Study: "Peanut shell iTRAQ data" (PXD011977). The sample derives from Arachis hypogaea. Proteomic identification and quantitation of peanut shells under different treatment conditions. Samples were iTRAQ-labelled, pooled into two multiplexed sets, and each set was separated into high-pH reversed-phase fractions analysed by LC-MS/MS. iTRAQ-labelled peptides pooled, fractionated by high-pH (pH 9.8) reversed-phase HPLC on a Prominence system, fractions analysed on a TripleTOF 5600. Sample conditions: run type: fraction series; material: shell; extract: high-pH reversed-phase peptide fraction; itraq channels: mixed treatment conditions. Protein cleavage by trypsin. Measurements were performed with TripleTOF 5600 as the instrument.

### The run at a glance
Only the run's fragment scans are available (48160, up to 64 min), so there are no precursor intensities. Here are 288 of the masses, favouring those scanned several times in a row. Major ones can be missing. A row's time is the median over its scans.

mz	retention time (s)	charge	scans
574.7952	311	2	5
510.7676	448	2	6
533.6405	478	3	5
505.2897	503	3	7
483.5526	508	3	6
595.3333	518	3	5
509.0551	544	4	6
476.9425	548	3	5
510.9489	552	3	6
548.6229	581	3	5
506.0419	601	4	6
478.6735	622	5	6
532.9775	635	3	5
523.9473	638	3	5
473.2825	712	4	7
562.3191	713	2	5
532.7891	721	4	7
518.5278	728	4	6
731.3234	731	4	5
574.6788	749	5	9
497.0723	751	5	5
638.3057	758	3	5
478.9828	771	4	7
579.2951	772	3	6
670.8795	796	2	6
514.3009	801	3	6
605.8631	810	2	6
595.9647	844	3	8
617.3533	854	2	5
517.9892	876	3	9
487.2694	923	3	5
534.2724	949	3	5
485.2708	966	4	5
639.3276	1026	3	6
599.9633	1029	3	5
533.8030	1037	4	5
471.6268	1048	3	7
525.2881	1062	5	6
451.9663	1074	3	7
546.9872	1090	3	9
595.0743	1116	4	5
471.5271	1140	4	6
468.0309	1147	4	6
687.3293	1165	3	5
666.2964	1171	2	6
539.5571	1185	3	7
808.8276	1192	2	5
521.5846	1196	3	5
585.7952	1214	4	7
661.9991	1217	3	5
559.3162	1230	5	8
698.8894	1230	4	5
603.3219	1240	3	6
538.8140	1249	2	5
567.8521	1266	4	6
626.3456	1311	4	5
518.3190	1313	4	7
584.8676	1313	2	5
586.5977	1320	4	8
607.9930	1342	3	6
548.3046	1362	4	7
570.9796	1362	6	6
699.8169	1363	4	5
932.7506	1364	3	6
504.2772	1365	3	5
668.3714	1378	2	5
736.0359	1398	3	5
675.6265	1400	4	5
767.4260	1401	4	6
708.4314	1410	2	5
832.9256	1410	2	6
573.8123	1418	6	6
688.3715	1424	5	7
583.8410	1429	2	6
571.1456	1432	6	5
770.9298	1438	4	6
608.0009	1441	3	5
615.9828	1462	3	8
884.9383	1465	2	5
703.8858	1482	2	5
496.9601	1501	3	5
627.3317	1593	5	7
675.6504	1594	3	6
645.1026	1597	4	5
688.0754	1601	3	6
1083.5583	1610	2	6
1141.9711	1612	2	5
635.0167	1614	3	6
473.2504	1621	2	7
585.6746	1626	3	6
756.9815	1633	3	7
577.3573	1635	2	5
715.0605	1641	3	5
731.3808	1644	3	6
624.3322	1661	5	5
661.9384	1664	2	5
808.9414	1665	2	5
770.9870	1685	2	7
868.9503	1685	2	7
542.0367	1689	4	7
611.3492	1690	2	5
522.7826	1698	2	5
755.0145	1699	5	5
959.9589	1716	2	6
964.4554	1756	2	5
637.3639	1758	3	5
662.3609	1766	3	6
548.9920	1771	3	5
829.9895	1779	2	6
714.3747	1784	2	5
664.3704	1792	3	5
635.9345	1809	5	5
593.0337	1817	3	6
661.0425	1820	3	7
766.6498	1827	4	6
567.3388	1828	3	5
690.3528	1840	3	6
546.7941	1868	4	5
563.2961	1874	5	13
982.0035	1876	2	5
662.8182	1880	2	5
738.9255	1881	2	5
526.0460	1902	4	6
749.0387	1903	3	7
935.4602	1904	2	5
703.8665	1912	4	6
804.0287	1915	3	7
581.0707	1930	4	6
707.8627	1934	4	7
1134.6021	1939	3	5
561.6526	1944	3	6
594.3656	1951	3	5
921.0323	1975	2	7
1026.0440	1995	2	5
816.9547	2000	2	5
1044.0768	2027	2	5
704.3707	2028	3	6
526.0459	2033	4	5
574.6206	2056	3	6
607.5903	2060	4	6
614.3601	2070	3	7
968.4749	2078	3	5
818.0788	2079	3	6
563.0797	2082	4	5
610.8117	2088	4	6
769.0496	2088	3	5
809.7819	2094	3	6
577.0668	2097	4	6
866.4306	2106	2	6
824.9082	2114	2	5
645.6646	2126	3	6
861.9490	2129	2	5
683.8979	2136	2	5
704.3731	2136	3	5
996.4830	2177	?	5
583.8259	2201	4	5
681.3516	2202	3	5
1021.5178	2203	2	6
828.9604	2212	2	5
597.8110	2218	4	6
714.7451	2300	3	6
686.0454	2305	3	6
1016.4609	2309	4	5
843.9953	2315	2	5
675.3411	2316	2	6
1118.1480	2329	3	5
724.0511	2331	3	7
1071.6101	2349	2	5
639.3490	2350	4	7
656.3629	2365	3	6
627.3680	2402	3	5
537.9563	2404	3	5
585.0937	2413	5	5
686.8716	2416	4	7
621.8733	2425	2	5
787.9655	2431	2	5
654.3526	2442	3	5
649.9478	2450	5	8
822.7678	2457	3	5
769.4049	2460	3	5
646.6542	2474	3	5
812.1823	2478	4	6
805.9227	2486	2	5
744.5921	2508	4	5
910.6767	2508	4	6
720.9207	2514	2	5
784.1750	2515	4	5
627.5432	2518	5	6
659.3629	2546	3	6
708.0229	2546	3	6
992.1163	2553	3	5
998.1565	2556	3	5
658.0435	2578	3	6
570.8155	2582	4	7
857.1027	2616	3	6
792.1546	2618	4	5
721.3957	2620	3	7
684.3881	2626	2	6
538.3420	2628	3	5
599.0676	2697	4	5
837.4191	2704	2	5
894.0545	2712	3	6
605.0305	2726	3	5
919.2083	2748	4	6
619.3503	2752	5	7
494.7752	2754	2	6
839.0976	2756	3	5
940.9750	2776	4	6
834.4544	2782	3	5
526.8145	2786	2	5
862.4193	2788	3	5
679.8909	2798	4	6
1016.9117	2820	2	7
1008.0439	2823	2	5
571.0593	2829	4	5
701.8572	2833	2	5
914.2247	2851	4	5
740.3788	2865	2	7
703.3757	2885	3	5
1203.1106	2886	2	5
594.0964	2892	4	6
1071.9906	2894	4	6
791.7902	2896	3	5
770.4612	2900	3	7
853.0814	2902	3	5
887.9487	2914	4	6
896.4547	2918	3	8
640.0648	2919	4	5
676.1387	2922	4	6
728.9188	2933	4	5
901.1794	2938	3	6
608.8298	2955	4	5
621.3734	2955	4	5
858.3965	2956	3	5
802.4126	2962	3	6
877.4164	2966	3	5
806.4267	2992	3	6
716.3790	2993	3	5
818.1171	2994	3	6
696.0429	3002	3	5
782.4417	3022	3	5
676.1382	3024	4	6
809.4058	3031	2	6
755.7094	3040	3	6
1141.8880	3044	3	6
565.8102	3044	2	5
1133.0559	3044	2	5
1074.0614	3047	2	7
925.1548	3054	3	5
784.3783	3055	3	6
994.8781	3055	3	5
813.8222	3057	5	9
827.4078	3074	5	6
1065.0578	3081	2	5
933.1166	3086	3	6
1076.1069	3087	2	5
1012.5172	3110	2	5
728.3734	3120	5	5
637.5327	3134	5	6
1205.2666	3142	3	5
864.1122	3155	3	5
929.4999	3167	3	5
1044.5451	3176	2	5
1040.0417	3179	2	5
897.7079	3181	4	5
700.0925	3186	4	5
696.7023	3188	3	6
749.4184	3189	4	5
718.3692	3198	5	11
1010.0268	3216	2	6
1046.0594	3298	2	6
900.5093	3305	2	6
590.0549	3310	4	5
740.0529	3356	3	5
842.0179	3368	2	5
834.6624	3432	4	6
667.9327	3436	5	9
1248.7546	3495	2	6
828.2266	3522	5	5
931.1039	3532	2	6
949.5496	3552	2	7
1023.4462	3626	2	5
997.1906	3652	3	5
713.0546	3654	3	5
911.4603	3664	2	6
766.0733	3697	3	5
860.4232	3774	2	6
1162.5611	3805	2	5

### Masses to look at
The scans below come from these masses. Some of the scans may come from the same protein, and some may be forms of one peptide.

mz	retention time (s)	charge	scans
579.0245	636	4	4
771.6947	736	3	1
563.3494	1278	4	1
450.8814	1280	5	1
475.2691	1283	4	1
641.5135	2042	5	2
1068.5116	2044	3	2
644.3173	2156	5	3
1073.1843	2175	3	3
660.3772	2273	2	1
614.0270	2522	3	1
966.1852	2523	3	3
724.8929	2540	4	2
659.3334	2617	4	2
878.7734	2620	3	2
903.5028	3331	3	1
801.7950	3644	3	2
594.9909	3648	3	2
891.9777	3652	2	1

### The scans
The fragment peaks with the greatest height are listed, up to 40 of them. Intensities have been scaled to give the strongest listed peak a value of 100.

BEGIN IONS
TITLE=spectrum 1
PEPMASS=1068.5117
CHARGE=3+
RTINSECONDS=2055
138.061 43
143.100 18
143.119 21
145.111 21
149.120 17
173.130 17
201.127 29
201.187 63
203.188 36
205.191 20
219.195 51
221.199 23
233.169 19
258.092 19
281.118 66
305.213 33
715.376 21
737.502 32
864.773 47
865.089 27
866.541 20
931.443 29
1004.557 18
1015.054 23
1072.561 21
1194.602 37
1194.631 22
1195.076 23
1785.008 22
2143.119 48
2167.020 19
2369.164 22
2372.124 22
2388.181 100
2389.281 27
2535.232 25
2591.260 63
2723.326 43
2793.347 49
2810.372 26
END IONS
Match: [iTRAQ8plex]-K[iTRAQ8plex]EEK[iTRAQ8plex]VEEEDDEDFGMSLFD (confidence 90%)
From: a variant or close relative of 60S acidic ribosomal protein P3 (Ahy_A03g010636, A0A445DN04)
Peak assignments:
281.118 y2
737.502 b1
866.541 b2
1015.054 b9²⁺
1072.561 b10²⁺
1194.602 b12²⁺
1785.008 b7
2388.181 b12
2535.232 b13
2723.326 b15
2793.347 b16-NH3
2810.372 b16

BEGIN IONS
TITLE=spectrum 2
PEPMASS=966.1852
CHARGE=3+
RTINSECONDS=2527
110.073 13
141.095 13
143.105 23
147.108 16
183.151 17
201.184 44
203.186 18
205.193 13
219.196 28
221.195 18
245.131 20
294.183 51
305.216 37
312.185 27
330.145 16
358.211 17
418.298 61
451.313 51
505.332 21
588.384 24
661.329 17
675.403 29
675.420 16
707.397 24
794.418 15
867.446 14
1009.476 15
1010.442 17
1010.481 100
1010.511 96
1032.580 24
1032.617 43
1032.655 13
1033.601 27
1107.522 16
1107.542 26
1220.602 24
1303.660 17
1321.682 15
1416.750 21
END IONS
Match: [iTRAQ8plex]-ISSDSTDPLTIETSLPFISHK[iTRAQ8plex] (confidence 99%)
From: Pyruvate dehydrogenase E1 component subunit alpha (Ahy_B05g078082, A0A444Z6A6)
Peak assignments:
110.073 immonium H
245.131 int. PF
305.216 intact tag
358.211 int. LPF
418.298 b1
451.313 y1
505.332 b2
588.384 y2
675.403 y3
707.397 b4
794.418 b5
1010.481 b7
1032.617 y6
1107.542 b8
1303.660 b10-H2O
1321.682 b10
1416.750 b11-H2O

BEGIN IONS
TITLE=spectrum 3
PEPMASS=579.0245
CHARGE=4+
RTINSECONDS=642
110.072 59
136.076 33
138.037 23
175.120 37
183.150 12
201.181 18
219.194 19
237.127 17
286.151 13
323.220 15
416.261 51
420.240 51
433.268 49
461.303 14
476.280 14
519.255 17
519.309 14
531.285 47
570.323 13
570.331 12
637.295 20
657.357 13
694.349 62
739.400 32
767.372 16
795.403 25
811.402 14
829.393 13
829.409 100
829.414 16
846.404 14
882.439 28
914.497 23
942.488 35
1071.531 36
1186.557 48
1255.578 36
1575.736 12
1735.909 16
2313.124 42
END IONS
Match: [iTRAQ8plex]-QHSGDIEDSASSTYDLQR (confidence 99%)
From: 60S acidic ribosomal protein P3 (Ahy_A03g010636, A0A445DN04)
Peak assignments:
110.072 immonium H
136.076 immonium Y
175.120 y1
286.151 y2-NH3
416.261 y3
433.268 b1
531.285 y4
570.331 b2
637.295 b9²⁺
657.357 b3
694.349 y5
795.403 y6
811.402 b5-H2O
829.409 b5
882.439 y7
914.497 a6
942.488 b6
1071.531 b7
1186.557 b8
1255.578 b9-H2O

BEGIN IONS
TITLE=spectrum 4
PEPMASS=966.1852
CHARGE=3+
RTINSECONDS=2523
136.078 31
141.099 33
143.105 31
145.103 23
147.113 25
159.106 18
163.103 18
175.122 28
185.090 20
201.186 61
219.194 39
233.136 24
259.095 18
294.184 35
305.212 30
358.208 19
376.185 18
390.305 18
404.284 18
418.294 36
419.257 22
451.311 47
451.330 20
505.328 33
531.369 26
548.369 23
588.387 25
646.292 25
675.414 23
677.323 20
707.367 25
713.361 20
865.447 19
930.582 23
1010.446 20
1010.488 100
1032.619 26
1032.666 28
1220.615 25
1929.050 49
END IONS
The same precursor as scan 2 and at about the same time. The peaks in common include that scan's b1, b2, b7, y1, y2, y3 and y6.
Match: [iTRAQ8plex]-ISSDSTDPLTIETSLPFISHK[iTRAQ8plex] (confidence 90%)
From: Pyruvate dehydrogenase E1 component subunit alpha (Ahy_B05g078082, A0A444Z6A6)
Peak assignments:
305.212 intact tag
390.305 a1
418.294 b1
451.311 y1
505.328 b2
588.387 y2
675.414 y3
1010.488 b7
1032.619 y6
1220.615 b9

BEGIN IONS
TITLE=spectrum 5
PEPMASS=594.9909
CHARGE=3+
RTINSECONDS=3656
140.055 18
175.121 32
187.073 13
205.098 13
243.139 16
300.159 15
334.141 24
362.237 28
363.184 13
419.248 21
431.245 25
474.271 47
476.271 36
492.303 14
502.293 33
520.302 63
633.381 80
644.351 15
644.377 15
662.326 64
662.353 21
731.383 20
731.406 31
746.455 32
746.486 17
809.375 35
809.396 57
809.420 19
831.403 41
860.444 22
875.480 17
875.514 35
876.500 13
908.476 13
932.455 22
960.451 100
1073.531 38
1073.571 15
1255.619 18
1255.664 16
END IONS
Match: [iTRAQ8plex]-GGTLLEVFGELMGR (confidence 99%)
From: Pyruvate dehydrogenase E1 component subunit alpha (Ahy_B05g078082, A0A444Z6A6)
Peak assignments:
175.121 y1
187.073 int. GE
205.098 int. FG
300.159 int. GEL
334.141 int. FGE
362.237 b1
363.184 y3
419.248 b2
476.271 y4
492.303 a3
502.293 b3-H2O
520.302 b3
633.381 b4
662.326 y6
746.486 b5
809.396 y7
875.514 b6
908.476 y8

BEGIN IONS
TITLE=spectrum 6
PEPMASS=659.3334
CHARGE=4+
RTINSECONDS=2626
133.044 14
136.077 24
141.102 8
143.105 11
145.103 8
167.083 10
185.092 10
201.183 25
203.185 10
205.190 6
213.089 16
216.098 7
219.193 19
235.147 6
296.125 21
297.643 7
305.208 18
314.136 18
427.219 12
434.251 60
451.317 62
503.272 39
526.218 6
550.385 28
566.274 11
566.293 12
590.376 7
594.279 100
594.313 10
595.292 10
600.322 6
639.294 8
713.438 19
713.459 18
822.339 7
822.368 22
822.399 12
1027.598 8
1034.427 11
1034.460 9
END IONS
Match: [iTRAQ8plex]-EC[Carbamidomethyl]PMPDPSELFTNVYVK[iTRAQ8plex] (confidence 99%)
From: Pyruvate dehydrogenase E1 component subunit alpha (Ahy_B05g078082, A0A444Z6A6)
Peak assignments:
133.044 immonium C(cam)
136.077 immonium Y
185.092 int. PS
216.098 int. TN
305.208 intact tag
427.219 int. PSEL
434.251 b1
451.317 y1
550.385 y2
566.293 a2
594.279 b2
639.294 int. PDPSEL
713.459 y3
822.368 b4
1027.598 y6
1034.460 b6

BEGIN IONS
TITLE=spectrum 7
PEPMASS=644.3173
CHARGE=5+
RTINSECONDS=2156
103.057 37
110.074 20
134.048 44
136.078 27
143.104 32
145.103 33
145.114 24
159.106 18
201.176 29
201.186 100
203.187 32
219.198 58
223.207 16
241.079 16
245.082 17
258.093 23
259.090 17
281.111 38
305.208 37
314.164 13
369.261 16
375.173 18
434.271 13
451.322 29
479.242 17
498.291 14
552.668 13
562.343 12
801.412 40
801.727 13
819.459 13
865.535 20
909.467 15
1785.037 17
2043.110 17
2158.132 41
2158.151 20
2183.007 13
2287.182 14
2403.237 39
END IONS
Match: [iTRAQ8plex]-K[iTRAQ8plex]EEK[iTRAQ8plex]VEEEEDEDFGMSLFD (confidence 90%)
From: 60S acidic ribosomal protein P3 (Ahy_A03g010636, A0A445DN04)
Peak assignments:
281.111 y2
305.208 intact tag
369.261 b1²⁺
498.291 b3²⁺
552.668 b6³⁺
801.412 b12³⁺
1785.037 b7
2043.110 b9
2158.151 b10
2287.182 b11

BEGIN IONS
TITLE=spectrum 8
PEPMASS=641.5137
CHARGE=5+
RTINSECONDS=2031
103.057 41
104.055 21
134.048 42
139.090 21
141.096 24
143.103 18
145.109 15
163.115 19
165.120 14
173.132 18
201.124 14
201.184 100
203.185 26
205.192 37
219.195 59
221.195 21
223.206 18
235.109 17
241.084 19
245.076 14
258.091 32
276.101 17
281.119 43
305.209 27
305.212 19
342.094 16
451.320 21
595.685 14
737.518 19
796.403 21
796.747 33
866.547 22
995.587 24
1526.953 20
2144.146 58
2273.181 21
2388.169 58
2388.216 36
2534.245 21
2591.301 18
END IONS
Same neutral mass as scan 1, at another charge and at about the same time. Shared peaks include that scan's b1, b2 and b12.
Match: [iTRAQ8plex]-K[iTRAQ8plex]EEK[iTRAQ8plex]VEEEDDEDFGMSLFD (confidence 90%)
From: a variant or close relative of 60S acidic ribosomal protein P3 (Ahy_A03g010636, A0A445DN04)
Peak assignments:
104.055 immonium M
258.091 int. GMS-H2O
276.101 int. GMS
305.212 intact tag
595.685 b7³⁺
737.518 b1
796.747 b12³⁺
866.547 b2
995.587 b3
1526.953 b5
2144.146 b10
2273.181 b11
2388.216 b12

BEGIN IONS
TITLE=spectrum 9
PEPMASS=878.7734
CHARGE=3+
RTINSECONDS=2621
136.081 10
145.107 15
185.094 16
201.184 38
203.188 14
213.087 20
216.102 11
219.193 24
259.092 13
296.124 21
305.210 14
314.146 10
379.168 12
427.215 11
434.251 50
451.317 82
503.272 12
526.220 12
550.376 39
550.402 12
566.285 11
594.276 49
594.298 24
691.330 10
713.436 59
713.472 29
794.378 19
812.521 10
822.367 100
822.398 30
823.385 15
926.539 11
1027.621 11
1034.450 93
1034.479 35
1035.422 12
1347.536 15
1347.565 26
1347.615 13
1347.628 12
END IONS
Same neutral mass as scan 6, in a different charge state and at about the same time. Recurring here: that scan's b1, b2, b4, b6, y1, y2 and y6.
Match: [iTRAQ8plex]-EC[Carbamidomethyl]PMPDPSELFTNVYVK[iTRAQ8plex] (confidence 99%)
From: Pyruvate dehydrogenase E1 component subunit alpha (Ahy_B05g078082, A0A444Z6A6)
Peak assignments:
305.210 intact tag
427.215 int. PSEL
434.251 b1
451.317 y1
550.376 y2
566.285 a2
594.276 b2
691.330 b3
713.436 y3
794.378 a4
812.521 y4
822.367 b4
926.539 y5
1027.621 y6
1034.450 b6
1347.565 b9

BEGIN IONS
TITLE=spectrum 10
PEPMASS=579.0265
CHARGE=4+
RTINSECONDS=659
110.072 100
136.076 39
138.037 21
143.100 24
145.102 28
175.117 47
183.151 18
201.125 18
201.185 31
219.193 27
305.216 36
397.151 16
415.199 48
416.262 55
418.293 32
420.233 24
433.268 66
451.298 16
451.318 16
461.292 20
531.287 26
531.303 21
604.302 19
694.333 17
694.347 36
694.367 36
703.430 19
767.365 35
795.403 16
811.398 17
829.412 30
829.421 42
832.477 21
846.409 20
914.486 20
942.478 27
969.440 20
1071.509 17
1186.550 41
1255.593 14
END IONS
Same precursor as scan 3 and at about the same time. Recurring here: scan 3's b5, b6, b8, y1, y3, y4, y5 and y6.
Match: [iTRAQ8plex]-QHSGDIEDSASSTYDLQR (confidence 99%)
From: 60S acidic ribosomal protein P3 (Ahy_A03g010636, A0A445DN04)
Peak assignments:
110.072 immonium H
136.076 immonium Y
175.117 y1
415.199 b5²⁺
416.262 y3
433.268 b1
531.287 y4
694.347 y5
795.403 y6
811.398 b5-H2O
829.412 b5
942.478 b6
969.440 y8
1186.550 b8
1255.593 b9-H2O

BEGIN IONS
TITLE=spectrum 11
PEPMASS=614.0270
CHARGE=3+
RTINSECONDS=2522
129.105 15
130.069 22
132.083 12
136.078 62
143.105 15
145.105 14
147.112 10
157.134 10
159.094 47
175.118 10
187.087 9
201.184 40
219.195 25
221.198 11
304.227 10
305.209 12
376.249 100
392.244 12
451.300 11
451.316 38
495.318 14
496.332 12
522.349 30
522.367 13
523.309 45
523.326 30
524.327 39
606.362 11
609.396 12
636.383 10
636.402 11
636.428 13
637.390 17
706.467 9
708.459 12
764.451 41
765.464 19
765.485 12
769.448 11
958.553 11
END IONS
Match: [iTRAQ8plex]-SITYITGSQLLALR (confidence 65%)
From: arsenate reductase (glutathione/glutaredoxin) (Ahy_A06g028494, A0A445CR68), if the peptide is right
Peak assignments:
136.078 immonium Y
175.118 y1
392.244 b1
769.448 b4
958.553 y9

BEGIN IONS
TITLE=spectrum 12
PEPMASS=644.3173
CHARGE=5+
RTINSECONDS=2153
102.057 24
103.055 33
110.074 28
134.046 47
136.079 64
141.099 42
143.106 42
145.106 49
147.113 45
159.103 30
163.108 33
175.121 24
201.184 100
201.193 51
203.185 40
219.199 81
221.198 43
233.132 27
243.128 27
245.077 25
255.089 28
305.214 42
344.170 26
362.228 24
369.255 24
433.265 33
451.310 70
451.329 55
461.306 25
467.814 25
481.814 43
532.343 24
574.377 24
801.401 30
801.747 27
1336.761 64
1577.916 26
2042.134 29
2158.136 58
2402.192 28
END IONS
Same precursor as scan 7 and at about the same time. The peaks in common include scan 7's b1²⁺, b10 and b12³⁺.
Match: [iTRAQ8plex]-K[iTRAQ8plex]EEK[iTRAQ8plex]VEEEEDEDFGMSLFD (confidence 60%)
From: 60S acidic ribosomal protein P3 (Ahy_A03g010636, A0A445DN04), if the peptide is right
Peak assignments:
134.046 y1
369.255 b1²⁺
801.401 b12³⁺
2158.136 b10
2402.192 b12

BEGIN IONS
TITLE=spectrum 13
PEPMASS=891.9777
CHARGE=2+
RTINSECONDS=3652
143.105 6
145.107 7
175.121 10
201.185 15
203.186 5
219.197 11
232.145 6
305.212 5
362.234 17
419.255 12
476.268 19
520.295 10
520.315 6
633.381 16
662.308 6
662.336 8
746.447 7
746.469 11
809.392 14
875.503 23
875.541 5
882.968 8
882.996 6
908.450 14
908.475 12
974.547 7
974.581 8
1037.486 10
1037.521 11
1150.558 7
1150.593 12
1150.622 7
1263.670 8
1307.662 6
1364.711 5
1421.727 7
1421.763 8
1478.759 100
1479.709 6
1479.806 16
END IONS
The same neutral mass as scan 5, at another charge and at about the same time. Shared peaks include scan 5's b4, b5, b6, y1, y4, y6, y7 and y8.
Match: [iTRAQ8plex]-GGTLLEVFGELMGR (confidence 99%)
From: Pyruvate dehydrogenase E1 component subunit alpha (Ahy_B05g078082, A0A444Z6A6)
Peak assignments:
175.121 y1
232.145 y2
305.212 intact tag
362.234 b1
419.255 b2
476.268 y4
520.295 b3
633.381 b4
662.336 y6
746.469 b5
809.392 y7
875.503 b6
882.996 precursor-H2O²⁺
908.475 y8
974.581 b7
1037.521 y9
1150.593 y10
1263.670 y11
1364.711 y12
1421.763 y13

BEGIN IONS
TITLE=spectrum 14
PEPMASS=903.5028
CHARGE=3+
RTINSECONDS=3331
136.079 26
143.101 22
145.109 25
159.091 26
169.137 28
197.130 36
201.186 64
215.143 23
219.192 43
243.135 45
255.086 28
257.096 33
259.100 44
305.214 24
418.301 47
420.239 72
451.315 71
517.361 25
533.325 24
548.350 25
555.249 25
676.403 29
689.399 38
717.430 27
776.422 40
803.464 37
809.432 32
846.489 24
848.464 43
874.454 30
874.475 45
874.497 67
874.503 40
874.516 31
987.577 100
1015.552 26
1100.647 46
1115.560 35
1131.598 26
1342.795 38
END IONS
Match: [iTRAQ8plex]-DLGVNAILLEPVLTFDENK[iTRAQ8plex] (confidence 99%)
From: Glycosyl hydrolase family 13 catalytic domain-containing protein (Ahy_B06g080068, A0A444YH16)
Peak assignments:
305.214 intact tag
420.239 b1
451.315 y1
533.325 b2
676.403 y3-H2O
803.464 b5
809.432 y4
874.497 b6
987.577 b7
1100.647 b8
1342.795 b10

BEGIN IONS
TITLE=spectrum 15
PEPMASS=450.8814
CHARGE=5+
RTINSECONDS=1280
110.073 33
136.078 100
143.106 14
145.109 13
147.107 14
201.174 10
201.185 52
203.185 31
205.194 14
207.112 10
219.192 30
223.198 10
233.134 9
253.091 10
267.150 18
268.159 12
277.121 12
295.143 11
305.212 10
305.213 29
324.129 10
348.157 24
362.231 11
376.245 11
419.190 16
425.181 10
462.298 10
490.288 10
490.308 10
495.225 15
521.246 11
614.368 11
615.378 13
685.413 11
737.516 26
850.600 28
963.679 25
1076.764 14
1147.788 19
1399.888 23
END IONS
Match: [iTRAQ8plex]-K[iTRAQ8plex]LLLAHDIASEK[iTRAQ8plex] (confidence 99%)
From: Pyruvate dehydrogenase E1 component subunit alpha (Ahy_B05g078082, A0A444Z6A6)
Peak assignments:
110.073 immonium H
305.212 intact tag
324.129 int. AHD
737.516 b1
850.600 b2
963.679 b3
1076.764 b4
1147.788 b5
1399.888 b7

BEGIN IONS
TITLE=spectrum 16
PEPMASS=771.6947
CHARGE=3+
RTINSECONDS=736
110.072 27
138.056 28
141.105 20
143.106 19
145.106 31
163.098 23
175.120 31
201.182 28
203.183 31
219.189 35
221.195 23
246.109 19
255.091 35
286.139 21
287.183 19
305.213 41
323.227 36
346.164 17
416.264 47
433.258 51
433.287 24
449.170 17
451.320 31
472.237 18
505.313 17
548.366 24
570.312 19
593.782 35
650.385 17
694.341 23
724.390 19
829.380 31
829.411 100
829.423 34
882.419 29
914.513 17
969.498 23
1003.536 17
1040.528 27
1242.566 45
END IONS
Same neutral mass as scan 3, at another charge, but 2 min later. The peaks in common include that scan's b5, y1, y3, y5 and y7.
Match: [iTRAQ8plex]-QHSGDIEDSASSTYDLQR (confidence 90%)
From: 60S acidic ribosomal protein P3 (Ahy_A03g010636, A0A445DN04)
Peak assignments:
110.072 immonium H
175.120 y1
246.109 int. SAS
286.139 int. GDI
305.213 intact tag
416.264 y3
593.782 b8²⁺
694.341 y5
829.411 b5
882.419 y7
1242.566 y11

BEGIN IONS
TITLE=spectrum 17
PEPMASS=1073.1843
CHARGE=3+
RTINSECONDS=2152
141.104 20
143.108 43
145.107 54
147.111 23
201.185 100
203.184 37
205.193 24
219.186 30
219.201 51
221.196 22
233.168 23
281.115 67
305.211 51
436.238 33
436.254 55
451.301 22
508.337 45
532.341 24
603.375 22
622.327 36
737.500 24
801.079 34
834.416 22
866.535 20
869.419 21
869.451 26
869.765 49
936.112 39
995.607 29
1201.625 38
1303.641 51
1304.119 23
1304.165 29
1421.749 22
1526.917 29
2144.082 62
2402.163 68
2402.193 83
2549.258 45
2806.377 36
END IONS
Match: [iTRAQ8plex]-K[iTRAQ8plex]EEK[iTRAQ8plex]VEEEEDEDFGMSLFD (confidence 90%)
From: 60S acidic ribosomal protein P3 (Ahy_A03g010636, A0A445DN04)
Peak assignments:
737.500 b1
866.535 b2
1303.641 b14²⁺
2402.193 b12
2549.258 b13

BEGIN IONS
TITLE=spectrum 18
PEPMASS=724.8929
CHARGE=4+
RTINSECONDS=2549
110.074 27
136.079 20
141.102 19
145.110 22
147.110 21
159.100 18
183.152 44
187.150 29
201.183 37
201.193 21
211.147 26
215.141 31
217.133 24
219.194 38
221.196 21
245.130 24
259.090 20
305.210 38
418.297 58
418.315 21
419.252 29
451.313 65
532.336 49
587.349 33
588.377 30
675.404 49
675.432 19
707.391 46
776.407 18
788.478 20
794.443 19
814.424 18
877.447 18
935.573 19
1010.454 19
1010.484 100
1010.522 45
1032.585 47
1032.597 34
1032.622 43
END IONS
The same neutral mass as scan 2, at another charge and at about the same time. Shared peaks include that scan's b1, b4, b7, y1, y2, y3 and y6.
Match: [iTRAQ8plex]-ISSDSTDPLTIETSLPFISHK[iTRAQ8plex] (confidence 90%)
From: Pyruvate dehydrogenase E1 component subunit alpha (Ahy_B05g078082, A0A444Z6A6)
Peak assignments:
110.074 immonium H
305.210 intact tag
418.297 b1
451.313 y1
588.377 y2
675.404 y3
707.391 b4
776.407 b5-H2O
788.478 y4
877.447 b6-H2O
935.573 y5
1010.484 b7
1032.622 y6

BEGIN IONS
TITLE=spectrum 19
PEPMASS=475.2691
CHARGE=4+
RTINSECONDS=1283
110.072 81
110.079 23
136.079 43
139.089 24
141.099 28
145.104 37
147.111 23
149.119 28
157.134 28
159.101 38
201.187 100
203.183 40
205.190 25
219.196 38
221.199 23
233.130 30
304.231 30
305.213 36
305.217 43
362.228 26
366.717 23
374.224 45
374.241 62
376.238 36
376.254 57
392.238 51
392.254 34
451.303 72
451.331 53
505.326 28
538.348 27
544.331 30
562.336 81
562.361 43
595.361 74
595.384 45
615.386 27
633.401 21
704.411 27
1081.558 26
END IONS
Match: [iTRAQ8plex]-SIGAALDFSHGSK[iTRAQ8plex] (confidence 99%)
From: UspA domain-containing protein (Ahy_A03g016709, A0A445E443)
Peak assignments:
110.072 immonium H
305.213 intact tag
366.717 y4²⁺
392.238 b1
505.326 b2
538.348 y2
544.331 b3-H2O
562.361 b3
595.361 y3
615.386 b4-H2O
704.411 b5
1081.558 y7

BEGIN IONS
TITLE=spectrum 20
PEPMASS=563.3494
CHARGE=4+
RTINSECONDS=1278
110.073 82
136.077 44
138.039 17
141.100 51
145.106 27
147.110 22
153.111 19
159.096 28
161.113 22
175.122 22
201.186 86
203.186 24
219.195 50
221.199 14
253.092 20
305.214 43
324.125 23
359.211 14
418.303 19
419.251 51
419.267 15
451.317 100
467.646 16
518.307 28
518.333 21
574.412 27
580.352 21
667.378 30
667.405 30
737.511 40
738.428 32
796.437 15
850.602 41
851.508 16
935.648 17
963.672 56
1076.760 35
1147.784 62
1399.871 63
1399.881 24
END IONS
The same neutral mass as scan 15, at another charge and at about the same time. Recurring here: scan 15's b1, b2, b3, b4, b5 and b7.
Match: [iTRAQ8plex]-K[iTRAQ8plex]LLLAHDIASEK[iTRAQ8plex] (confidence 99%)
From: Pyruvate dehydrogenase E1 component subunit alpha (Ahy_B05g078082, A0A444Z6A6)
Peak assignments:
110.073 immonium H
253.092 int. HD
305.214 intact tag
451.317 y1
574.412 b5²⁺
580.352 y2
667.405 y3
737.511 b1
738.428 y4
850.602 b2
851.508 y5
963.672 b3
1076.760 b4
1147.784 b5
1399.881 b7

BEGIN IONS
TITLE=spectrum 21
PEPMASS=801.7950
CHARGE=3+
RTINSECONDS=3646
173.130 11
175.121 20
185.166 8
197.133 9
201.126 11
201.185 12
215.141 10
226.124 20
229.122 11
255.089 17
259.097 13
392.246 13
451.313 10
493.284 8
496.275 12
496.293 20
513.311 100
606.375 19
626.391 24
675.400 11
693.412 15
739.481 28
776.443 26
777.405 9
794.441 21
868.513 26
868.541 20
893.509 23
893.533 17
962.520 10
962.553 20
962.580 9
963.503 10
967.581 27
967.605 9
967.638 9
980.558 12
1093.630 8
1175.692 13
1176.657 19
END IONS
Match: [iTRAQ8plex]-STLSTVSLTELVELLPQLR (confidence 99%)
From: EF-hand domain-containing protein (Ahy_A09g041503, A0A445BD01)
Peak assignments:
175.121 y1
215.141 int. TL
392.246 b1
493.284 b2
496.293 y4-NH3
513.311 y4
606.375 b3
626.391 y5
675.400 b4-H2O
693.412 b4
739.481 y6
776.443 b5-H2O
794.441 b5
868.513 y7
893.533 b6
962.553 b7-H2O
967.605 y8
980.558 b7
1093.630 b8
1176.657 b9-H2O

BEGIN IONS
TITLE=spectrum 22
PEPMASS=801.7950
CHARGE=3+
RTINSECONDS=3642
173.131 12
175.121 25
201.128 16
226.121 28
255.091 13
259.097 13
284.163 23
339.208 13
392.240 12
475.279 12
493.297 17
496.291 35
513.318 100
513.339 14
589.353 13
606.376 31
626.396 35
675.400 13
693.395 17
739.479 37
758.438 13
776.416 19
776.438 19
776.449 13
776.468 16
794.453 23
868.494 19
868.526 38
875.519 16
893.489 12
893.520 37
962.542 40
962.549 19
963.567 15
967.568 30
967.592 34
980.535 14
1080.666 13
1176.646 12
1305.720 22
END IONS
Same precursor as scan 21 and at about the same time. Recurring here: scan 21's b5, b6, y1, y4, y5, y6, y7 and y8.
Match: [iTRAQ8plex]-STLSTVSLTELVELLPQLR (confidence 99%)
From: EF-hand domain-containing protein (Ahy_A09g041503, A0A445BD01)
Peak assignments:
175.121 y1
392.240 b1
475.279 b2-H2O
493.297 b2
496.291 y4-NH3
513.318 y4
606.376 b3
626.396 y5
675.400 b4-H2O
693.395 b4
739.479 y6
776.449 b5-H2O
794.453 b5
868.526 y7
875.519 b6-H2O
893.520 b6
962.549 b7-H2O
967.592 y8
1080.666 y9
1305.720 b10-H2O

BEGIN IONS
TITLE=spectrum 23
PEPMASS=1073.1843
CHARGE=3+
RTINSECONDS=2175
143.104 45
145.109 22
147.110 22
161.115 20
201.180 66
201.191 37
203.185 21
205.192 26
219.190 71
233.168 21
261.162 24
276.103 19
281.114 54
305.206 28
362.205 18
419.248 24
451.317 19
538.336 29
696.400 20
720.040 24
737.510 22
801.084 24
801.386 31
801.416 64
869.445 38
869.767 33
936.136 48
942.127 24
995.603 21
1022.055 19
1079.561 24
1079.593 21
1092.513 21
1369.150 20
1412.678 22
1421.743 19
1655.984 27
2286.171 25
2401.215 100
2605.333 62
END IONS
Match: [iTRAQ8plex]-K[iTRAQ8plex]EEK[iTRAQ8plex]VEEEEDEDFGMSLFD (confidence 90%)
From: 60S acidic ribosomal protein P3 (Ahy_A03g010636, A0A445DN04)
Peak assignments:
281.114 y2
737.510 b1
995.603 b3
1022.055 b9²⁺
1079.593 b10²⁺
1412.678 b16²⁺
1655.984 b6

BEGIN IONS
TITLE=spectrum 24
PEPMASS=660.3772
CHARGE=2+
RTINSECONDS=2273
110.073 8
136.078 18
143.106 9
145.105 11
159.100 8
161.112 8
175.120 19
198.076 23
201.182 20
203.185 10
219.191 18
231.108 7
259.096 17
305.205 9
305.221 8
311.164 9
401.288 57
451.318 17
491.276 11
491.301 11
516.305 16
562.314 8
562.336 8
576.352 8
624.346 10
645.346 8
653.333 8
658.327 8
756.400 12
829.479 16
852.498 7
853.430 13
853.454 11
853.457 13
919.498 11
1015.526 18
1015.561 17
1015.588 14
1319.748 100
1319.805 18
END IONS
Match: [iTRAQ8plex]-WAIEN[Deamidated]LIR (confidence 99%)
From: UspA domain-containing protein (Ahy_A03g016709, A0A445E443)
Peak assignments:
175.120 y1
401.288 y3
491.301 b1
516.305 y4
562.336 b2
645.346 y5
829.479 y7
919.498 b5
1015.526 b6-NH3

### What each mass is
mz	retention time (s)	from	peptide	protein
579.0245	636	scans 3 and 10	[iTRAQ8plex]-QHSGDIEDSASSTYDLQR	60S acidic ribosomal protein P3 (A0A445DN04)
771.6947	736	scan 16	[iTRAQ8plex]-QHSGDIEDSASSTYDLQR	60S acidic ribosomal protein P3 (A0A445DN04)
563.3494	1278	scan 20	[iTRAQ8plex]-K[iTRAQ8plex]LLLAHDIASEK[iTRAQ8plex]	Pyruvate dehydrogenase E1 component subunit alpha (A0A444Z6A6)
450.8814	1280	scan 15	[iTRAQ8plex]-K[iTRAQ8plex]LLLAHDIASEK[iTRAQ8plex]	Pyruvate dehydrogenase E1 component subunit alpha (A0A444Z6A6)
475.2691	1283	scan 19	[iTRAQ8plex]-SIGAALDFSHGSK[iTRAQ8plex]	UspA domain-containing protein (A0A445E443)
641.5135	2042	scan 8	[iTRAQ8plex]-K[iTRAQ8plex]EEK[iTRAQ8plex]VEEEDDEDFGMSLFD	a variant or close relative of 60S acidic ribosomal protein P3 (A0A445DN04)
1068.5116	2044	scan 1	[iTRAQ8plex]-K[iTRAQ8plex]EEK[iTRAQ8plex]VEEEDDEDFGMSLFD	a variant or close relative of 60S acidic ribosomal protein P3 (A0A445DN04)
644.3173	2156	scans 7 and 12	[iTRAQ8plex]-K[iTRAQ8plex]EEK[iTRAQ8plex]VEEEEDEDFGMSLFD	60S acidic ribosomal protein P3 (A0A445DN04)
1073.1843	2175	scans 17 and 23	[iTRAQ8plex]-K[iTRAQ8plex]EEK[iTRAQ8plex]VEEEEDEDFGMSLFD	60S acidic ribosomal protein P3 (A0A445DN04)
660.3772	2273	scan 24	[iTRAQ8plex]-WAIEN[Deamidated]LIR	UspA domain-containing protein (A0A445E443)
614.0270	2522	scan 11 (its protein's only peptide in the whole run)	[iTRAQ8plex]-SITYITGSQLLALR (uncertain)	arsenate reductase (glutathione/glutaredoxin) (A0A445CR68), if the peptide is right (rests on one peptide)
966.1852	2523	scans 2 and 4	[iTRAQ8plex]-ISSDSTDPLTIETSLPFISHK[iTRAQ8plex]	Pyruvate dehydrogenase E1 component subunit alpha (A0A444Z6A6)
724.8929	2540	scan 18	[iTRAQ8plex]-ISSDSTDPLTIETSLPFISHK[iTRAQ8plex]	Pyruvate dehydrogenase E1 component subunit alpha (A0A444Z6A6)
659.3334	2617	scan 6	[iTRAQ8plex]-EC[Carbamidomethyl]PMPDPSELFTNVYVK[iTRAQ8plex]	Pyruvate dehydrogenase E1 component subunit alpha (A0A444Z6A6)
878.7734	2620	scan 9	[iTRAQ8plex]-EC[Carbamidomethyl]PMPDPSELFTNVYVK[iTRAQ8plex]	Pyruvate dehydrogenase E1 component subunit alpha (A0A444Z6A6)
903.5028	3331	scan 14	[iTRAQ8plex]-DLGVNAILLEPVLTFDENK[iTRAQ8plex]	Glycosyl hydrolase family 13 catalytic domain-containing protein (A0A444YH16)
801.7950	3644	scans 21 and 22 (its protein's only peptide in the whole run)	[iTRAQ8plex]-STLSTVSLTELVELLPQLR	EF-hand domain-containing protein (A0A445BD01) (rests on one peptide)
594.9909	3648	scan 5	[iTRAQ8plex]-GGTLLEVFGELMGR	Pyruvate dehydrogenase E1 component subunit alpha (A0A444Z6A6)
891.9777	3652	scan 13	[iTRAQ8plex]-GGTLLEVFGELMGR	Pyruvate dehydrogenase E1 component subunit alpha (A0A444Z6A6)

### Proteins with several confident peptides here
- Scans 1, 3, 7, 8, 10, 16, 17 and 23: 3 peptides of 60S acidic ribosomal protein P3 (Ahy_A03g010636, A0A445DN04) or of its close relatives. Scan 12 may belong here too.
- Scans 2, 4, 5, 6, 9, 13, 15, 18 and 20: 4 peptides of Pyruvate dehydrogenase E1 component subunit alpha (Ahy_B05g078082, A0A444Z6A6). These scans cover residues 29-49, 131-144, 326-337 and 359-375 of its 394 residues.
- Scans 19 and 24: 2 peptides of UspA domain-containing protein (Ahy_A03g016709, A0A445E443). These scans cover residues 6-18 and 23-30 of its 164 residues.